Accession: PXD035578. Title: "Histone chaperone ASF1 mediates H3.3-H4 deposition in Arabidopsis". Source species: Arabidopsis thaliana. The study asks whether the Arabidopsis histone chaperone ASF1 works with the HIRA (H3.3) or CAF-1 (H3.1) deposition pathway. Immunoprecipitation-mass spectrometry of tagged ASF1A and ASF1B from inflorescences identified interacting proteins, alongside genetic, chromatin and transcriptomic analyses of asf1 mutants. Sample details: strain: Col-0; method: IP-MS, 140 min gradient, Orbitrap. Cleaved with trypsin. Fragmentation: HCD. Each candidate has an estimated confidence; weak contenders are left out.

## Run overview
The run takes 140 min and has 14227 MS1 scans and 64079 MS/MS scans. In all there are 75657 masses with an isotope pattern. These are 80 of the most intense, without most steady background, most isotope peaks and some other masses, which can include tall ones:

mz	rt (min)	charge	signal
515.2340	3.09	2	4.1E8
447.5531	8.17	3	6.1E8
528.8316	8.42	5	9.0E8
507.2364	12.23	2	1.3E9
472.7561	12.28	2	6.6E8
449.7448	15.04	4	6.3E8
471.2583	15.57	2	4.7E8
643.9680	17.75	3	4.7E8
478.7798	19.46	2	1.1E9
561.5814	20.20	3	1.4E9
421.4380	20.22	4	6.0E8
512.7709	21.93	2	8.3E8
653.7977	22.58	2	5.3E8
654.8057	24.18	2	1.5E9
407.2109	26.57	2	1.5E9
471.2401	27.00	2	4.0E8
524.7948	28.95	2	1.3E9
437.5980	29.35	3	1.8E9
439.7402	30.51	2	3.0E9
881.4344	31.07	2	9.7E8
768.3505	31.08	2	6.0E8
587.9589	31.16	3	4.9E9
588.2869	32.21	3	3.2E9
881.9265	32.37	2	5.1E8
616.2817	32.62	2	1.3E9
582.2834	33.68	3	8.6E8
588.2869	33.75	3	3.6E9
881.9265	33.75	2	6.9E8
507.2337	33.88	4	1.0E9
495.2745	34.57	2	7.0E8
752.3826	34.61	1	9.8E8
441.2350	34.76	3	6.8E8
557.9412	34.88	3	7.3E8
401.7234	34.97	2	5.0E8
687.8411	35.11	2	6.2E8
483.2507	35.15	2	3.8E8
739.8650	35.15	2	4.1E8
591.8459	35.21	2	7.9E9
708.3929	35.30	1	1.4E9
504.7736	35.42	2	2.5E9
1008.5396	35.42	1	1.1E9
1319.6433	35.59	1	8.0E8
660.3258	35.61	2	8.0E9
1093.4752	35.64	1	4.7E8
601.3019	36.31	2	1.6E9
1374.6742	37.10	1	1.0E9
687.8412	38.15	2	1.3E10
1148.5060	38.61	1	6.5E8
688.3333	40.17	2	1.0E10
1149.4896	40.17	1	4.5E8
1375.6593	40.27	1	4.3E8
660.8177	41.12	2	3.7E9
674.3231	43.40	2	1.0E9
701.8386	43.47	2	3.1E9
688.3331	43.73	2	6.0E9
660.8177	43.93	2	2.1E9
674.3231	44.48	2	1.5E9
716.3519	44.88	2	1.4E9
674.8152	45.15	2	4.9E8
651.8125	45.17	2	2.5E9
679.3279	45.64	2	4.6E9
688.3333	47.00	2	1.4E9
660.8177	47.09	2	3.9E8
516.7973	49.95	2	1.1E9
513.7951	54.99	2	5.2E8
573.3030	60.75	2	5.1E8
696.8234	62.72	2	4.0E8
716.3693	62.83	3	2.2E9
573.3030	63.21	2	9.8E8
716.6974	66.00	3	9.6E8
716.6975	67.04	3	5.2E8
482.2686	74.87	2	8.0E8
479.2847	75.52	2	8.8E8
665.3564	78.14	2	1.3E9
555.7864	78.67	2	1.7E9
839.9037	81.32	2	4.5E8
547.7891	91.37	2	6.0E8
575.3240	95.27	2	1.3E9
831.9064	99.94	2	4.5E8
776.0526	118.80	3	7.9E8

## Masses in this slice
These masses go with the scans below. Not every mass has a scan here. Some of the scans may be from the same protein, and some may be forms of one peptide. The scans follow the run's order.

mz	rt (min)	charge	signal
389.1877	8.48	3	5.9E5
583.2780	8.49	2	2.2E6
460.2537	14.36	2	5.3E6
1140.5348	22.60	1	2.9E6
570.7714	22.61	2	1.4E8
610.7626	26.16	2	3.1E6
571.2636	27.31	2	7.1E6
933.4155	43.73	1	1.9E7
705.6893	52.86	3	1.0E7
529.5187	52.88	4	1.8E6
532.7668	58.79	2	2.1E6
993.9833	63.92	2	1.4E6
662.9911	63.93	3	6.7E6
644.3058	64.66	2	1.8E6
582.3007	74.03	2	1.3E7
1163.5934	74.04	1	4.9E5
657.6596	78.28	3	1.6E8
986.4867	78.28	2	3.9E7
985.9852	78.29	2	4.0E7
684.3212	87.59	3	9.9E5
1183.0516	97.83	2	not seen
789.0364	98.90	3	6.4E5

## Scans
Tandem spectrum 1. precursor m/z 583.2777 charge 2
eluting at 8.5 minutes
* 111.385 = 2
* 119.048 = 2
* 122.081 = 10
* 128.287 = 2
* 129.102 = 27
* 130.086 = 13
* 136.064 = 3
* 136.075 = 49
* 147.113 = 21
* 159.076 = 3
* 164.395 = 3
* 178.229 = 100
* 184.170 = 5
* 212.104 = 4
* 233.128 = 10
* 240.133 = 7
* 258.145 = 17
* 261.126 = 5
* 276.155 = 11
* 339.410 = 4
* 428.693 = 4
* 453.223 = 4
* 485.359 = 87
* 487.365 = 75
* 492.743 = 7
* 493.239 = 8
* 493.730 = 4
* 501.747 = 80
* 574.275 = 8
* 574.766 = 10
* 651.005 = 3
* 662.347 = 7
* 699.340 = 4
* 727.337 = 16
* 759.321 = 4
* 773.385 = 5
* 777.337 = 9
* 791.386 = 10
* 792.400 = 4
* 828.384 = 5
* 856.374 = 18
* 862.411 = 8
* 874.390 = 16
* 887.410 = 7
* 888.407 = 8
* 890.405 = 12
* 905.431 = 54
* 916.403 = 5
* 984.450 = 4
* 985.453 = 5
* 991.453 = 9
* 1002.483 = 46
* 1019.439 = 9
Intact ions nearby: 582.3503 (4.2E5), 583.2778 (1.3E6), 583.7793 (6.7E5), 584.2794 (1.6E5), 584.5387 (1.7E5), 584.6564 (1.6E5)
Call: YPNERTEEK, confident, 99%
Ion assignments: y8++ = 501.75; y7 = 905.43; imm. Y = 136.08; y8 = 1002.48; y1-H2O = 129.10; y1 = 147.11; y2-H2O = 258.15; internal-PNERTE = 727.34; y1-NH3 = 130.09; b7 = 890.41; y2 = 276.16; y6 = 791.39; a2 = 233.13; prec-NH3++ = 574.77; b8 = 1019.44; a8 = 991.45; y8-NH3++ = 493.24; y7-NH3 = 888.41; prec-H2O++ = 574.28; y5 = 662.35; y8-H2O++ = 492.74; y7-H2O = 887.41; b2 = 261.13; y6-H2O = 773.39; y8-NH3 = 985.45; y7++ = 453.22; internal-PN = 212.10

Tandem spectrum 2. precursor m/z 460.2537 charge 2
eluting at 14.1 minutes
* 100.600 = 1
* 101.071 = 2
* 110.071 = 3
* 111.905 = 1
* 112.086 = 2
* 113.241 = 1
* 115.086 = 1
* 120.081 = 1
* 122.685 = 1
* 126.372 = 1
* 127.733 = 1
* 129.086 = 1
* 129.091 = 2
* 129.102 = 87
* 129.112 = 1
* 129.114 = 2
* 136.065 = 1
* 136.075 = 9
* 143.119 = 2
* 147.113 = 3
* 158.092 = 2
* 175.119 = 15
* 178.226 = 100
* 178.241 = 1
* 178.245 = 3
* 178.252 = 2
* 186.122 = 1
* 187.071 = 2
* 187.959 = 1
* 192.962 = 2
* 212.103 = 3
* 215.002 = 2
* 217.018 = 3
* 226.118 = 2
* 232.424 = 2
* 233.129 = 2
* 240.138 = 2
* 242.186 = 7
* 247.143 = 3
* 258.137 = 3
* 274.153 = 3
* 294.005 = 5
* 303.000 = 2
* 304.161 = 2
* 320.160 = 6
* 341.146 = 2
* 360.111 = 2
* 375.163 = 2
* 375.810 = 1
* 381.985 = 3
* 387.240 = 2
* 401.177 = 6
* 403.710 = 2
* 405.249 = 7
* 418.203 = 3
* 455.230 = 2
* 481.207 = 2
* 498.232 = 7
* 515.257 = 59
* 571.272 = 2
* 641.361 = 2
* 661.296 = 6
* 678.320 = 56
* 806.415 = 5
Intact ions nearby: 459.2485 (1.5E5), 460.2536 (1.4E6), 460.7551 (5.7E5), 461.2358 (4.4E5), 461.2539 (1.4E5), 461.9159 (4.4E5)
Call: LKYPNER, confident, 99%
Ion assignments: y4 = 515.26; y5 = 678.32; y1 = 175.12; imm. Y = 136.08; y4-NH3 = 498.23; b2 = 242.19; b3 = 405.25; y5-NH3 = 661.30; y3-NH3 = 401.18; y6 = 806.42; internal-PN = 212.10; y3 = 418.20; y6++ = 403.71; y2 = 304.16; y1-NH3 = 158.09; imm. R = 129.11; b3-H2O = 387.24; imm. R-NH3 = 112.09; internal-PNE = 341.15; internal-YPN = 375.16

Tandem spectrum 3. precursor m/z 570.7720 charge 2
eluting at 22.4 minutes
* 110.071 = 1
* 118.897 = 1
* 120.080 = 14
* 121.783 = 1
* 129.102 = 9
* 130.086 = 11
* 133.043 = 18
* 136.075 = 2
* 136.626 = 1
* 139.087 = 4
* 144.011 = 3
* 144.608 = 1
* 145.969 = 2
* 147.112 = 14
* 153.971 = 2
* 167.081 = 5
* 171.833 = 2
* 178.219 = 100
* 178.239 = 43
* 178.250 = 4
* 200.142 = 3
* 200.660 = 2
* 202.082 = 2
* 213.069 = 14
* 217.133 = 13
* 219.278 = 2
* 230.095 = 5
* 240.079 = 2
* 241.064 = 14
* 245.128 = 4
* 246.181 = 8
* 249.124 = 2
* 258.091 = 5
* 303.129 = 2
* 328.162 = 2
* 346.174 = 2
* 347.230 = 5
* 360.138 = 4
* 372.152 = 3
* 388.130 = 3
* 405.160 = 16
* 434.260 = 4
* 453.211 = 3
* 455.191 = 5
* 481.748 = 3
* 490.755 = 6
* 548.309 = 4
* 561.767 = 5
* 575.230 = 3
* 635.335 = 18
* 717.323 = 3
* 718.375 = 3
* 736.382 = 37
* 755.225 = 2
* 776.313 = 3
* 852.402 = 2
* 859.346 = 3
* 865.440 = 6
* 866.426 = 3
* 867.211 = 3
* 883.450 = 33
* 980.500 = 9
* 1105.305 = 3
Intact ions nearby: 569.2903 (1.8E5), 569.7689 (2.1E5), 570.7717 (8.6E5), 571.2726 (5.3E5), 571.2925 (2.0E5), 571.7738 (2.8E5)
Call: C[Carbamidomethyl]PFTSNSTVK, confident, 99%
Ion assignments: y7 = 736.38; y8 = 883.45; y6 = 635.34; a1 = 133.04; b3 = 405.16; imm. F = 120.08; y1 = 147.11; internal-PF-CO = 217.13; y1-NH3 = 130.09; y9 = 980.50; y1-H2O = 129.10; y2 = 246.18; y9++ = 490.76; y8-H2O = 865.44; a2 = 230.10; y3 = 347.23; prec-H2O++ = 561.77; b2 = 258.09; internal-PF = 245.13; y4 = 434.26; y7-H2O = 718.38; y9-H2O++ = 481.75; y8-NH3 = 866.43; b5-H2O = 575.23; internal-FT = 249.12; b2-H2O = 240.08; internal-PFT-H2O = 328.16; internal-PFT = 346.17; internal-SN = 202.08; internal-TSN = 303.13

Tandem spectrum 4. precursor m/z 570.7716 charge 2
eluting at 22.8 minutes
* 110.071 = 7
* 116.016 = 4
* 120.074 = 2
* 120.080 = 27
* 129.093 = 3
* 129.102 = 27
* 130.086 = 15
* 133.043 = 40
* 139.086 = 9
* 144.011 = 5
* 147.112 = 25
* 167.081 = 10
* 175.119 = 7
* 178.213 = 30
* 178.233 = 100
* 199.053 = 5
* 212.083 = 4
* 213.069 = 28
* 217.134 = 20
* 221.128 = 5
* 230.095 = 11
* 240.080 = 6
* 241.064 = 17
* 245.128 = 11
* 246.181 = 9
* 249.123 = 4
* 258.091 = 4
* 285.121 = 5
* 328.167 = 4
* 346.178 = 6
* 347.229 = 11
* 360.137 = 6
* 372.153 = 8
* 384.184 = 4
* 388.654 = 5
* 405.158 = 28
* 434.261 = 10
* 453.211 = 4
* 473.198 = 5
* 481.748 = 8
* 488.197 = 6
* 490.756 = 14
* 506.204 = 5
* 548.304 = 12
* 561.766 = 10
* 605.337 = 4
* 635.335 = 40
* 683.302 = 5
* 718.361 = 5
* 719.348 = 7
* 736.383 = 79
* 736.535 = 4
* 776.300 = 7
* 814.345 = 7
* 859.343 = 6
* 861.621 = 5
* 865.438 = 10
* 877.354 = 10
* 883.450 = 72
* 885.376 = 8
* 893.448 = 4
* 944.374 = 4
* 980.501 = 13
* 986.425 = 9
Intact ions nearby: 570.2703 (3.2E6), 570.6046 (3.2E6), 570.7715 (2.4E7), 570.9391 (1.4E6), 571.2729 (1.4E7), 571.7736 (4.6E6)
Same precursor as scan 3 and at about the same time. The peaks in common include that scan's y2, y3, y4, y6, y7, y8, y9 and y9++.
Call: C[Carbamidomethyl]PFTSNSTVK, confident, 99%
Ion assignments: y7 = 736.38; y8 = 883.45; a1 = 133.04; y6 = 635.34; b3 = 405.16; y1-H2O = 129.10; imm. F = 120.08; y1 = 147.11; internal-PF-CO = 217.13; y1-NH3 = 130.09; y9++ = 490.76; y9 = 980.50; y5 = 548.30; internal-PF = 245.13; a2 = 230.10; y3 = 347.23; y4 = 434.26; y8-H2O = 865.44; prec-H2O++ = 561.77; b8-H2O = 877.35; y2 = 246.18; y9-H2O++ = 481.75; b7-H2O = 776.30; internal-PFT = 346.18; b2-H2O = 240.08; b4-H2O = 488.20; internal-FT-CO = 221.13; b4 = 506.20; internal-FT = 249.12; b2 = 258.09; internal-PFT-H2O = 328.17

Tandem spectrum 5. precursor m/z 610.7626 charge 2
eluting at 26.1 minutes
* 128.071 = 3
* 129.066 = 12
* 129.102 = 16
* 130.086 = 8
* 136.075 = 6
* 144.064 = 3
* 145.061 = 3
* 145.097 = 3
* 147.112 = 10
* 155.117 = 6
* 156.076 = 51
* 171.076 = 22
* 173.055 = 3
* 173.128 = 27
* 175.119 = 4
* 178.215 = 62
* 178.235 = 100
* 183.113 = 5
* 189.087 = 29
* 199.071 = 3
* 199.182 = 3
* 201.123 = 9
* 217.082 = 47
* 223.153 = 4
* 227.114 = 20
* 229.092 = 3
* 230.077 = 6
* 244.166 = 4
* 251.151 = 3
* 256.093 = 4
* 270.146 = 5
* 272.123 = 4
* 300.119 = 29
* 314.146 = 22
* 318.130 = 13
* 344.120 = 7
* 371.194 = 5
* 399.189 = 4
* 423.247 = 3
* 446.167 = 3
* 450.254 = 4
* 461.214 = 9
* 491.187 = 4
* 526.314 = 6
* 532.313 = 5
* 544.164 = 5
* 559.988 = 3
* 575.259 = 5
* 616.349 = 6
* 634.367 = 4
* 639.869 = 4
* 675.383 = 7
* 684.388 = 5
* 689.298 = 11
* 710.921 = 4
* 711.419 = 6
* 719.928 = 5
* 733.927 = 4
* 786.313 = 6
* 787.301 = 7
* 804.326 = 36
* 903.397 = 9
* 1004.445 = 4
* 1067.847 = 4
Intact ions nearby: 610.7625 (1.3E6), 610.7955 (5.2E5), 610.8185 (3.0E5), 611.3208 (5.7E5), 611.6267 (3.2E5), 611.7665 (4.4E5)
Call: TDTVDNNFSAH, confident, 99%
Ion assignments: y1 = 156.08; b2 = 217.08; y7 = 804.33; b3-H2O = 300.12; a2 = 189.09; internal-TV-CO = 173.13; y3 = 314.15; y2 = 227.11; b3 = 318.13; y6 = 689.30; y8 = 903.40; y4 = 461.21; internal-TV = 201.12; y7-NH3 = 787.30; internal-DNN = 344.12; y7-H2O = 786.31; internal-DN = 230.08; internal-TV-H2O = 183.11; y5 = 575.26; y9 = 1004.45; b4-H2O = 399.19; internal-DNNF = 491.19; b2-H2O = 199.07; internal-NN = 229.09

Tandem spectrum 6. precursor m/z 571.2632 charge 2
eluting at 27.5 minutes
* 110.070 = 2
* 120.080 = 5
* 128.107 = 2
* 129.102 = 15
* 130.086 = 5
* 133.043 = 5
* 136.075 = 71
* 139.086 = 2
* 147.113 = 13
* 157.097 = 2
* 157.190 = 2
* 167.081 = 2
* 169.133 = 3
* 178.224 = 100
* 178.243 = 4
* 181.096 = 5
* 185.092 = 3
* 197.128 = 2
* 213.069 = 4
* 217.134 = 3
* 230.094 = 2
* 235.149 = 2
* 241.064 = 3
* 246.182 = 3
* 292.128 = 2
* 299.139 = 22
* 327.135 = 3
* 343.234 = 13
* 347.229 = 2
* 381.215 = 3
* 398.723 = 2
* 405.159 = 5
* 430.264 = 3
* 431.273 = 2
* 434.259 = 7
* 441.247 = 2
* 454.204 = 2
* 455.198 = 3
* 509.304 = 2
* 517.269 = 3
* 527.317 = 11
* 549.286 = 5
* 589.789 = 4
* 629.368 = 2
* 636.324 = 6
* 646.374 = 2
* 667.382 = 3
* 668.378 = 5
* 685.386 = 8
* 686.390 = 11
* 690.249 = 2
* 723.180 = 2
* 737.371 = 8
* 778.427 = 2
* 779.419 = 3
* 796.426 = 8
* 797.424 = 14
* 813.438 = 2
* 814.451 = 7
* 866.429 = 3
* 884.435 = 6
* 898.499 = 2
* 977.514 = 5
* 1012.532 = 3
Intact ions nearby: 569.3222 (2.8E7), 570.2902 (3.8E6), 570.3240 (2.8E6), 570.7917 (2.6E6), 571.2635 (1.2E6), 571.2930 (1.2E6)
Relative to scan 3, this peptide measures about 0.98 Da heavier. Shared peaks include scan 3's b3, y1, y2, y3 and y4. Shifted by that mass: scan 3's y6 to 636.32, y7 to 737.37, y8 to 884.44.
Call: C[Carbamidomethyl]PFTSN[Deamidated]STVK, confident, 99%
Ion assignments: y1-H2O = 129.10; y1 = 147.11; y7 = 737.37; y4 = 434.26; y6 = 636.32; y8 = 884.44; y1-NH3 = 130.09; b3 = 405.16; imm. F = 120.08; a1 = 133.04; y5 = 549.29; y2 = 246.18; y8-H2O = 866.43; b6-H2O = 690.25; a2 = 230.09; y3 = 347.23

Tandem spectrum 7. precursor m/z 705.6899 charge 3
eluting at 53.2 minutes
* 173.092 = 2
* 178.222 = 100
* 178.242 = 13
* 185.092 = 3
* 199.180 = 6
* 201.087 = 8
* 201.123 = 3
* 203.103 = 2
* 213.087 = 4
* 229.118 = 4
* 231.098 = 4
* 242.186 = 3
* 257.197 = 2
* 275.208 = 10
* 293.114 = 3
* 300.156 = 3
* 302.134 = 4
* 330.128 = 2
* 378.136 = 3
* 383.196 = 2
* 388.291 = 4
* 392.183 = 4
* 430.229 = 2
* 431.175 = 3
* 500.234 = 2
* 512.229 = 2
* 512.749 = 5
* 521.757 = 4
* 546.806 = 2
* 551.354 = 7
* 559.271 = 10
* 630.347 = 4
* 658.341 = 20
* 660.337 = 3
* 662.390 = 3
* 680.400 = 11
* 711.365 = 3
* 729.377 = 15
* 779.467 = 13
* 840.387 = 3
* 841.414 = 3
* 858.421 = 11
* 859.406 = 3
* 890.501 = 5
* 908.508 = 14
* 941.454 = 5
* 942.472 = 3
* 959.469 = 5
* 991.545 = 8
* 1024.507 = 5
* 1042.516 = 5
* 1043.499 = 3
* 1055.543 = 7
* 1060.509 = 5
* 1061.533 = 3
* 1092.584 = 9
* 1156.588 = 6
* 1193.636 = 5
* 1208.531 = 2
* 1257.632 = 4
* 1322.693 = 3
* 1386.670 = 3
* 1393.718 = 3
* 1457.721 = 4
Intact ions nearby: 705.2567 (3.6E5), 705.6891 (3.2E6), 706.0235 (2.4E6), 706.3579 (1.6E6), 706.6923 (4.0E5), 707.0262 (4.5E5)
Call: KTEAEVAETTM[Oxidation]EVEYLKK, confident, 99%
Ion assignments: b6 = 658.34; b7 = 729.38; y7 = 908.51; y6 = 779.47; y5 = 680.40; b8 = 858.42; b5 = 559.27; y2 = 275.21; y8-CH4SO = 991.55; internal-EA = 201.09; y8 = 1055.54; y4 = 551.35; y9 = 1156.59; b10 = 1060.51; b9-H2O = 941.45; y10-CH4SO = 1193.64; y7-H2O = 890.50; b9 = 959.47; b10-H2O = 1042.52; internal-TEA = 302.13; y3 = 388.29; internal-EV = 229.12; internal-VEY = 392.18; internal-TE-H2O = 213.09; internal-TE = 231.10; y12 = 1457.72; y10 = 1257.63; b10-H2O++ = 521.76; a6 = 630.35; b10-NH3 = 1043.50; y12-CH4SO = 1393.72; internal-LK = 242.19; internal-TT-H2O = 185.09; internal-EV-CO = 201.12; internal-TEAE = 431.18; y11 = 1386.67; internal-AEV = 300.16; internal-TM[Oxidation]E = 378.14; internal-EY = 293.11; b7-H2O = 711.37; y5-H2O = 662.39; internal-EA-CO = 173.09; internal-EAE = 330.13; y2-H2O = 257.20; internal-TT = 203.10; b4 = 430.23

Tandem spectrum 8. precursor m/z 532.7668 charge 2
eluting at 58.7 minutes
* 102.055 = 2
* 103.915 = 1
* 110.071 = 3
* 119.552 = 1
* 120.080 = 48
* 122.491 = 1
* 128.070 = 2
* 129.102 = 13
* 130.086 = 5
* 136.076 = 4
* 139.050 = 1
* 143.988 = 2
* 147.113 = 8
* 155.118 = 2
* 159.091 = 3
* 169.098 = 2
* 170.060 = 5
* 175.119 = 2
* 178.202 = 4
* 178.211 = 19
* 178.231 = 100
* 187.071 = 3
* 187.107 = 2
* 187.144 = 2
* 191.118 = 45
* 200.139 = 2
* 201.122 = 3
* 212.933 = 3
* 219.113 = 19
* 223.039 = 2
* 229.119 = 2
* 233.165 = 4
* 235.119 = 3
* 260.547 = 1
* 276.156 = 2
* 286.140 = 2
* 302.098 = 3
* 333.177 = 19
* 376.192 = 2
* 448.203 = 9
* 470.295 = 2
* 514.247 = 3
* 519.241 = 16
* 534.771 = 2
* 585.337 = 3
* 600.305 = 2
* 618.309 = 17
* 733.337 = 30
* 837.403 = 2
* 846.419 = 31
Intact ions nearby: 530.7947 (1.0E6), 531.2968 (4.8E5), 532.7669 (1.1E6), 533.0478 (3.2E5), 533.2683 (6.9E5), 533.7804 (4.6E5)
Call: AFLDVADGEK, confident, 99%
Ion assignments: imm. F = 120.08; a2 = 191.12; y8 = 846.42; y7 = 733.34; y3 = 333.18; b2 = 219.11; y6 = 618.31; y5 = 519.24; y1-H2O = 129.10; y4 = 448.20; y1 = 147.11; y1-NH3 = 130.09; internal-AD = 187.07; internal-LD-CO = 201.12; internal-DGE = 302.10; internal-LD = 229.12; imm. E = 102.06; internal-DVA = 286.14; y2 = 276.16

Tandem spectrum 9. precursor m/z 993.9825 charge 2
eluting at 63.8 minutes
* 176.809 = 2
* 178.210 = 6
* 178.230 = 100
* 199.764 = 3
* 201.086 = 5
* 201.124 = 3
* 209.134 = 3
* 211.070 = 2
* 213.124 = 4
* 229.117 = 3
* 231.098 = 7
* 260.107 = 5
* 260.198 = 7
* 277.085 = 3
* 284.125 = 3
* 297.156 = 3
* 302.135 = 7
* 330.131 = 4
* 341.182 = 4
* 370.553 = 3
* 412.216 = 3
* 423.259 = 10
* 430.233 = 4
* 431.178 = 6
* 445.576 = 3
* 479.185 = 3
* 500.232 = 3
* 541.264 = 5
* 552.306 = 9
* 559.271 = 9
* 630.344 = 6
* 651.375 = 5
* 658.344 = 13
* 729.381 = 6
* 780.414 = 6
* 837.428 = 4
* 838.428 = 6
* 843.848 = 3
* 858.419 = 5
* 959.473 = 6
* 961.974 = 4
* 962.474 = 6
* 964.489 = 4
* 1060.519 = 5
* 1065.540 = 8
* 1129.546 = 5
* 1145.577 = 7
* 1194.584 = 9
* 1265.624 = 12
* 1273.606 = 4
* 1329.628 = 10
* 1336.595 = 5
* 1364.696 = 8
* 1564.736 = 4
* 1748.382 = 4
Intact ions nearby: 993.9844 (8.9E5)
Compared with scan 7, the neutral mass is about 128.10 Da lighter. Shared peaks include that scan's b4, b5, b6, b7, b8, b9 and b10. Shifted by that mass: scan 7's y3 to 260.20 (y2 here), y4 to 423.26 (y3 here), y5 to 552.31 (y4 here), y6 to 651.38 (y5 here), y7 to 780.41 (y6 here).
Call: KTEAEVAETTM[Oxidation]EVEYLK, confident, 99%
Ion assignments: b6 = 658.34; y11-CH4SO = 1265.62; y3 = 423.26; y11 = 1329.63; y4 = 552.31; b5 = 559.27; y10-CH4SO = 1194.58; y12-CH4SO = 1364.70; y2 = 260.20; internal-TEA = 302.14; a6 = 630.34; internal-TEAE = 431.18; b9 = 959.47; b7 = 729.38; y6 = 780.41; y5 = 651.38; b12 = 1336.60; y9 = 1129.55; b10 = 1060.52; b5-H2O = 541.26; b8 = 858.42; b3-H2O = 341.18; internal-EAE = 330.13; b4 = 430.23; b2-NH3 = 213.12; b4-H2O = 412.22; internal-ETTM[Oxidation] = 479.19; internal-TEA-H2O = 284.13

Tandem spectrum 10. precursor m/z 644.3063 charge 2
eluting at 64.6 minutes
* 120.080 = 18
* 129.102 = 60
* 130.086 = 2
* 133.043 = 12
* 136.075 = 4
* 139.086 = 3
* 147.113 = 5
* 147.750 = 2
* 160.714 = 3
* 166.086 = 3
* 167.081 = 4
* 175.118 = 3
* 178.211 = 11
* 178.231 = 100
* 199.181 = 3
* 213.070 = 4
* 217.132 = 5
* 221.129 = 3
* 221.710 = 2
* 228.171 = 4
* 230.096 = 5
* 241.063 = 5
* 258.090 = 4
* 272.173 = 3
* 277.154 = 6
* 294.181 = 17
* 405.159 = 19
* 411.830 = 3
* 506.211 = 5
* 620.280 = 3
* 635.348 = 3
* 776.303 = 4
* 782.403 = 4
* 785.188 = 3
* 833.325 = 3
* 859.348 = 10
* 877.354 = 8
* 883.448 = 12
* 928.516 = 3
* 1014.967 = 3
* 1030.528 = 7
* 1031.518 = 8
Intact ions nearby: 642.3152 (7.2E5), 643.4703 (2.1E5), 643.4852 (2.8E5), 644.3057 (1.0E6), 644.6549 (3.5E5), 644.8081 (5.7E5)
Against scan 3, the neutral mass is about 147.07 Da heavier. Recurring here: that scan's b2 and b3. Shifted by that mass: that scan's y1 to 294.18 (y2 here), y6 to 782.40 (y7 here), y7 to 883.45 (y8 here), y8 to 1030.53 (y9 here).
Call: C[Carbamidomethyl]PFTSNSTVKF, confident, 99%
Ion assignments: b3 = 405.16; imm. F = 120.08; y2 = 294.18; y8 = 883.45; a1 = 133.04; b8-H2O = 877.35; y9 = 1030.53; y2-NH3 = 277.15; a2 = 230.10; b4 = 506.21; b7-H2O = 776.30; b2 = 258.09; y7 = 782.40; y1 = 166.09

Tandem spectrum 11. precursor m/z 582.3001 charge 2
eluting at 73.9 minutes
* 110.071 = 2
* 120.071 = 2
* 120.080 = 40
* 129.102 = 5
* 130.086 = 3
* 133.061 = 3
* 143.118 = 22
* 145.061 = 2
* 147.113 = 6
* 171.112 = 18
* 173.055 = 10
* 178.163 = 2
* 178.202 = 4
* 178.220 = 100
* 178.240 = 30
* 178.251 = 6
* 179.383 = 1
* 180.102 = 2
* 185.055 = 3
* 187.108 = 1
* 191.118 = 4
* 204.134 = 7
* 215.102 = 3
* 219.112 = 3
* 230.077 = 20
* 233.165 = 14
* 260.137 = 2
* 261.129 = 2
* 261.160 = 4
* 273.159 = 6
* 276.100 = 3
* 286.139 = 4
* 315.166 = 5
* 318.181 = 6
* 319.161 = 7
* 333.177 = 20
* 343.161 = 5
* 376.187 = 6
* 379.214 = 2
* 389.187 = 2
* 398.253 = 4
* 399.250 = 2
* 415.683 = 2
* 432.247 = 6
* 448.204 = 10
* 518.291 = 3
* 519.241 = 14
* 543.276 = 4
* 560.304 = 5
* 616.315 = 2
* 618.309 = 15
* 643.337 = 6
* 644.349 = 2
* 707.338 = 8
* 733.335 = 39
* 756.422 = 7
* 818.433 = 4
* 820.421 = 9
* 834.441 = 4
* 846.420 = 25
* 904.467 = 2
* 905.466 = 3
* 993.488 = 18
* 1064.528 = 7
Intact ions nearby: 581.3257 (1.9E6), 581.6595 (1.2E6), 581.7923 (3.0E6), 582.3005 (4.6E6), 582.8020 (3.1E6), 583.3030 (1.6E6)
Compared with scan 8, the neutral mass is about 99.07 Da heavier. Shared peaks include scan 8's y1, y3, y4, y5, y6, y7 and y8. Moved by the same mass: scan 8's b2 to 318.18 (b3 here).
Call: VAFLDVADGEK, confident, 98%
Ion assignments: imm. F = 120.08; y7 = 733.34; y8 = 846.42; a2 = 143.12; y3 = 333.18; b2 = 171.11; y9 = 993.49; y6 = 618.31; internal-FL-CO = 233.17; y5 = 519.24; internal-DG = 173.06; y4 = 448.20; y10 = 1064.53; y1 = 147.11; b3 = 318.18; internal-FLD = 376.19; y1-H2O = 129.10; y3-H2O = 315.17; internal-VADG = 343.16; internal-AF-CO = 191.12; internal-FL = 261.16; internal-DVA = 286.14; y1-NH3 = 130.09; internal-DV = 215.10; internal-AF = 219.11; internal-DG-CO = 145.06; internal-DV-CO = 187.11

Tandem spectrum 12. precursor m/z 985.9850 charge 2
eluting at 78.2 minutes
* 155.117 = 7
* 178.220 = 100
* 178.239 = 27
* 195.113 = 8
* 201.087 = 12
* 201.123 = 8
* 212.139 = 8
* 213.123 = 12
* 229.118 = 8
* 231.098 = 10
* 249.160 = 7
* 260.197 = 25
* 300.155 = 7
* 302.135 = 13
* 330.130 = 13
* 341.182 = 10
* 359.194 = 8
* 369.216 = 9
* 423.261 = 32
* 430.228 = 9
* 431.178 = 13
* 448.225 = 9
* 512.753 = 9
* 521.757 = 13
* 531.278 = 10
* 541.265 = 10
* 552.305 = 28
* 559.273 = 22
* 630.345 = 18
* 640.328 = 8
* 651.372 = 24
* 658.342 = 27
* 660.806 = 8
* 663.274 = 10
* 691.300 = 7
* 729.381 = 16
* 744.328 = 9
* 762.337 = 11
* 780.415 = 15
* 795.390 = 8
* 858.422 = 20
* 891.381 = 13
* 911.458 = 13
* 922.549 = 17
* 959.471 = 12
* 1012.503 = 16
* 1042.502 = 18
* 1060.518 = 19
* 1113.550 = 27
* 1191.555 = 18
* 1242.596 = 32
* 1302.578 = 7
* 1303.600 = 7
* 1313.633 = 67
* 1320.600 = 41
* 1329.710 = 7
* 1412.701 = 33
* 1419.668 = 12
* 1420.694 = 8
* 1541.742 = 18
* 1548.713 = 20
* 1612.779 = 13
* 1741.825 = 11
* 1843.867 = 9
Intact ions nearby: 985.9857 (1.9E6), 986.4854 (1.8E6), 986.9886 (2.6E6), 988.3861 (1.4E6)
Against scan 9, the neutral mass is about 15.99 Da lighter. Recurring here: scan 9's b8, b9, b10, y2, y3, y4, y5 and y6. Moved by the same mass: scan 9's b12 to 1320.60, y9 to 1113.55, y11 to 1313.63.
Call: KTEAEVAETTMEVEYLK, confident, 99%
Ion assignments: y11 = 1313.63; b12 = 1320.60; y12 = 1412.70; y10 = 1242.60; y3 = 423.26; y4 = 552.31; b6 = 658.34; y9 = 1113.55; y2 = 260.20; y5 = 651.37; b5 = 559.27; b14 = 1548.71; b8 = 858.42; b10 = 1060.52; a6 = 630.35; y13 = 1541.74; b11 = 1191.56; b10-H2O = 1042.50; y8 = 1012.50; b7 = 729.38; y6 = 780.42; internal-TEA = 302.14; internal-EAE = 330.13; internal-TEAE = 431.18; y14 = 1612.78; b10-H2O++ = 521.76; y7 = 911.46; b9 = 959.47; b13 = 1419.67; internal-EA = 201.09; b2-NH3 = 213.12; y15 = 1741.83; internal-TE = 231.10; b5-H2O = 541.27; a5 = 531.28; b3-H2O = 341.18; b4 = 430.23; internal-EV = 229.12; internal-EV-CO = 201.12; b3 = 359.19; b6-H2O = 640.33; b2-H2O = 212.14; b12++ = 660.81; internal-AEV = 300.16

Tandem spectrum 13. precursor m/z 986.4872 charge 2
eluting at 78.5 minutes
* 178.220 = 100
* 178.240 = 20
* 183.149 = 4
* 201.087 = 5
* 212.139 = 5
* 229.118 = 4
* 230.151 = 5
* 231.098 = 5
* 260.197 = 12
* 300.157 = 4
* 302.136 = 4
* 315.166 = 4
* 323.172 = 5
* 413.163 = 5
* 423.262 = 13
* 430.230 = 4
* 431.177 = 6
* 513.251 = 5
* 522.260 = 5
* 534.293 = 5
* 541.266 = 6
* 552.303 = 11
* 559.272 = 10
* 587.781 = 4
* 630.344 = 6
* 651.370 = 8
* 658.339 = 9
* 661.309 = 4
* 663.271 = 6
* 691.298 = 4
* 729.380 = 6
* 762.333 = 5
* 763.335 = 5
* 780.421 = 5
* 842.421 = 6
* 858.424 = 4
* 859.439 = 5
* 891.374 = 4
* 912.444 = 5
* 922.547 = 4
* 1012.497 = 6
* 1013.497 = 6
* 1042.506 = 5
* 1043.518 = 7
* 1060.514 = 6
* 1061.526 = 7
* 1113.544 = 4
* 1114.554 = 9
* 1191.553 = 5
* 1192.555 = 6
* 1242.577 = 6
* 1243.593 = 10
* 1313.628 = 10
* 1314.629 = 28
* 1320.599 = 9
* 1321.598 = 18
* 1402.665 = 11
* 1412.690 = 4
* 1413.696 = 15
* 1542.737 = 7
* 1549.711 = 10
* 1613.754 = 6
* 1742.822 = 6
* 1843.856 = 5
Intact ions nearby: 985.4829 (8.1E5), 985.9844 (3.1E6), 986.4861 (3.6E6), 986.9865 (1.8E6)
Call: KTEAEVAETTMEVEYLK as its M+1 isotope, confident, 99%
Ion assignments: y11 isotope = 1314.63; b12 isotope = 1321.60; y12 isotope = 1413.70; y3 = 423.26; y2 = 260.20; y4 = 552.30; y11 = 1313.63; b5 = 559.27; b12 = 1320.60; b6 = 658.34; y9 isotope = 1114.55; y5 = 651.37; b10 isotope = 1061.53; b10-H2O isotope = 1043.52; y8 isotope = 1013.50; b11 isotope = 1192.56; y10 = 1242.58; b7 = 729.38; a6 = 630.34; b10 = 1060.51; y8 = 1012.50; internal-TEAE = 431.18; b5-H2O = 541.27; b11 = 1191.55; b10-H2O = 1042.51; y6 = 780.42; b2 = 230.15; b2-H2O = 212.14; y4-H2O = 534.29; internal-AEV = 300.16; y12 = 1412.69; b8 = 858.42; y9 = 1113.54; internal-TEA = 302.14; b4 = 430.23

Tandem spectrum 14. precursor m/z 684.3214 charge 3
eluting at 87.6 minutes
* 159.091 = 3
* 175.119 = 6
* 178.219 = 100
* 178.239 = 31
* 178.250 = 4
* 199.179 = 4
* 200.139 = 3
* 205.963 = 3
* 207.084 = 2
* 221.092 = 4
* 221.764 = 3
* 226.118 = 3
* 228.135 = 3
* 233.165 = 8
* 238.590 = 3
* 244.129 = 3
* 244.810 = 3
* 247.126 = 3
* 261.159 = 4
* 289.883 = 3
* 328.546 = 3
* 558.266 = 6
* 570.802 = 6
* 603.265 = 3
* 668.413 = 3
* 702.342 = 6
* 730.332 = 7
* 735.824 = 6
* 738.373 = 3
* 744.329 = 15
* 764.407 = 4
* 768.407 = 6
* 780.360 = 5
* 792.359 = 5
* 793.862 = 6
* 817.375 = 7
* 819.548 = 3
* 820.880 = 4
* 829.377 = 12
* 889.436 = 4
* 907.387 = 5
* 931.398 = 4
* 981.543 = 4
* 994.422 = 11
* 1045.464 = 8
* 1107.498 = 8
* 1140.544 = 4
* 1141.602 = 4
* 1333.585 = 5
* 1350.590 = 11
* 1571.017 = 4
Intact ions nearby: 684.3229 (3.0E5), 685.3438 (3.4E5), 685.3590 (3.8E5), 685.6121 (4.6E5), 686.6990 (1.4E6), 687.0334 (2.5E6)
Call: ERTDTVDNNFSAHVAFLD, confident, 99%
Ion assignments: b13++ = 744.33; b15++ = 829.38; b12 = 1350.59; b9 = 1045.46; b7 = 817.38; b13-NH3++ = 735.82; b14++ = 793.86; b6 = 702.34; b12-NH3 = 1333.59; b8 = 931.40; b15-NH3++ = 820.88; b5 = 603.27; y2 = 247.13

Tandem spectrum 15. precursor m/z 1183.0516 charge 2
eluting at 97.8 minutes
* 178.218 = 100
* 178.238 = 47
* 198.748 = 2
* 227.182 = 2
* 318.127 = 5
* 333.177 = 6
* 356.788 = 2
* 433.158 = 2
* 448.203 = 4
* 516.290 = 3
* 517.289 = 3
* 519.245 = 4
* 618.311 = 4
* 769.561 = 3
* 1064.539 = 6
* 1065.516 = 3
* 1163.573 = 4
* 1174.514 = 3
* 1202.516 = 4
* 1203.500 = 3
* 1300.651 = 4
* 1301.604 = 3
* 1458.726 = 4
Against scan 5, this peptide measures about 1144.58 Da heavier. Recurring here: that scan's b3. Moved by the same mass: that scan's y1 to 1300.65 (y12 here), y3 to 1458.73 (y14 here).
Call: TDTVDNNFSAHVAFLDVADGEK, probable, 90%
Ion assignments: y3 = 333.18; y10 = 1064.54; b3 = 318.13; y4 = 448.20; y12 = 1300.65; y6 = 618.31; y5 = 519.25; y14 = 1458.73; y11 = 1163.57; b11 = 1202.52; prec-NH3++ = 1174.51

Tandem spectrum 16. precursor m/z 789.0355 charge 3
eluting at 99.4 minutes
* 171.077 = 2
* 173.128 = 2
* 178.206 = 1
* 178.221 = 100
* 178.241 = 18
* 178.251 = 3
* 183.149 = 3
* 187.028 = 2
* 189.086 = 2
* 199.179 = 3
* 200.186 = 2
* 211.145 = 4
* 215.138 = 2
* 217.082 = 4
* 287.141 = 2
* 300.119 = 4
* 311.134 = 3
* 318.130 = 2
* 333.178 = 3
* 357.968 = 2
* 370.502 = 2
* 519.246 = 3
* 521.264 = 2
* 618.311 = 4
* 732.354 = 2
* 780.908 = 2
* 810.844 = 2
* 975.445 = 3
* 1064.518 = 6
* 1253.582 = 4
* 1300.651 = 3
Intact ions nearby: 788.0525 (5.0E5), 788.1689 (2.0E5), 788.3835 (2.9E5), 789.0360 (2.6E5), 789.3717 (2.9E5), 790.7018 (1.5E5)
Same neutral mass as scan 15, in a different charge state, but 2 min later. Recurring here: scan 15's b3, y3, y5, y6, y10 and y12.
Call: TDTVDNNFSAHVAFLDVADGEK, probable, 90%
Ion assignments: y10 = 1064.52; b2 = 217.08; y6 = 618.31; b3-H2O = 300.12; y12 = 1300.65; y3 = 333.18; y5 = 519.25; b3 = 318.13; a2 = 189.09

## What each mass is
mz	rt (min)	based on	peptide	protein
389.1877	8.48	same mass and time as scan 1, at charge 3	YPNERTEEK	PDP3
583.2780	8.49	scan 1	YPNERTEEK	PDP3
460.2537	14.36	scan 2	LKYPNER	PDP3
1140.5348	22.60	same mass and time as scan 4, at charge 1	C[Carbamidomethyl]PFTSNSTVK	PDP3
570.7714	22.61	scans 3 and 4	C[Carbamidomethyl]PFTSNSTVK	PDP3
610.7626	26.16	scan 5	TDTVDNNFSAH	PDP3
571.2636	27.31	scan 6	C[Carbamidomethyl]PFTSN[Deamidated]STVK	PDP3
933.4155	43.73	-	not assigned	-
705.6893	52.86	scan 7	KTEAEVAETTM[Oxidation]EVEYLKK	PDP3
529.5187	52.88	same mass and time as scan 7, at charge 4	KTEAEVAETTM[Oxidation]EVEYLKK	PDP3
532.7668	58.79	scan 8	AFLDVADGEK	PDP3
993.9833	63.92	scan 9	KTEAEVAETTM[Oxidation]EVEYLK	PDP3
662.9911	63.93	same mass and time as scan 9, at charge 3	KTEAEVAETTM[Oxidation]EVEYLK	PDP3
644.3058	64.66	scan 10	C[Carbamidomethyl]PFTSNSTVKF	PDP3
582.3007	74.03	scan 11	VAFLDVADGEK	PDP3
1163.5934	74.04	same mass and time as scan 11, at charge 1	VAFLDVADGEK	PDP3
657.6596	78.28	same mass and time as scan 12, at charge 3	KTEAEVAETTMEVEYLK	PDP3
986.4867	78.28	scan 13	KTEAEVAETTMEVEYLK as its M+1 isotope	PDP3
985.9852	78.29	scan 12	KTEAEVAETTMEVEYLK	PDP3
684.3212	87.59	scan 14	ERTDTVDNNFSAHVAFLD	PDP3
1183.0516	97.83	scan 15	TDTVDNNFSAHVAFLDVADGEK	PDP3
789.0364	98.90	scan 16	TDTVDNNFSAHVAFLDVADGEK	PDP3

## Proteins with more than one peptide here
- Scans 1, 2, 3, 4, 5, 6, 7, 8, 9, 10, 11, 12, 13, 14, 15 and 16: 11 peptides of PWWP domain-containing protein 3 (PDP3, Q9FNE4). These scans cover residues 895-918, 927-937 and 939-967 of its 1008 residues.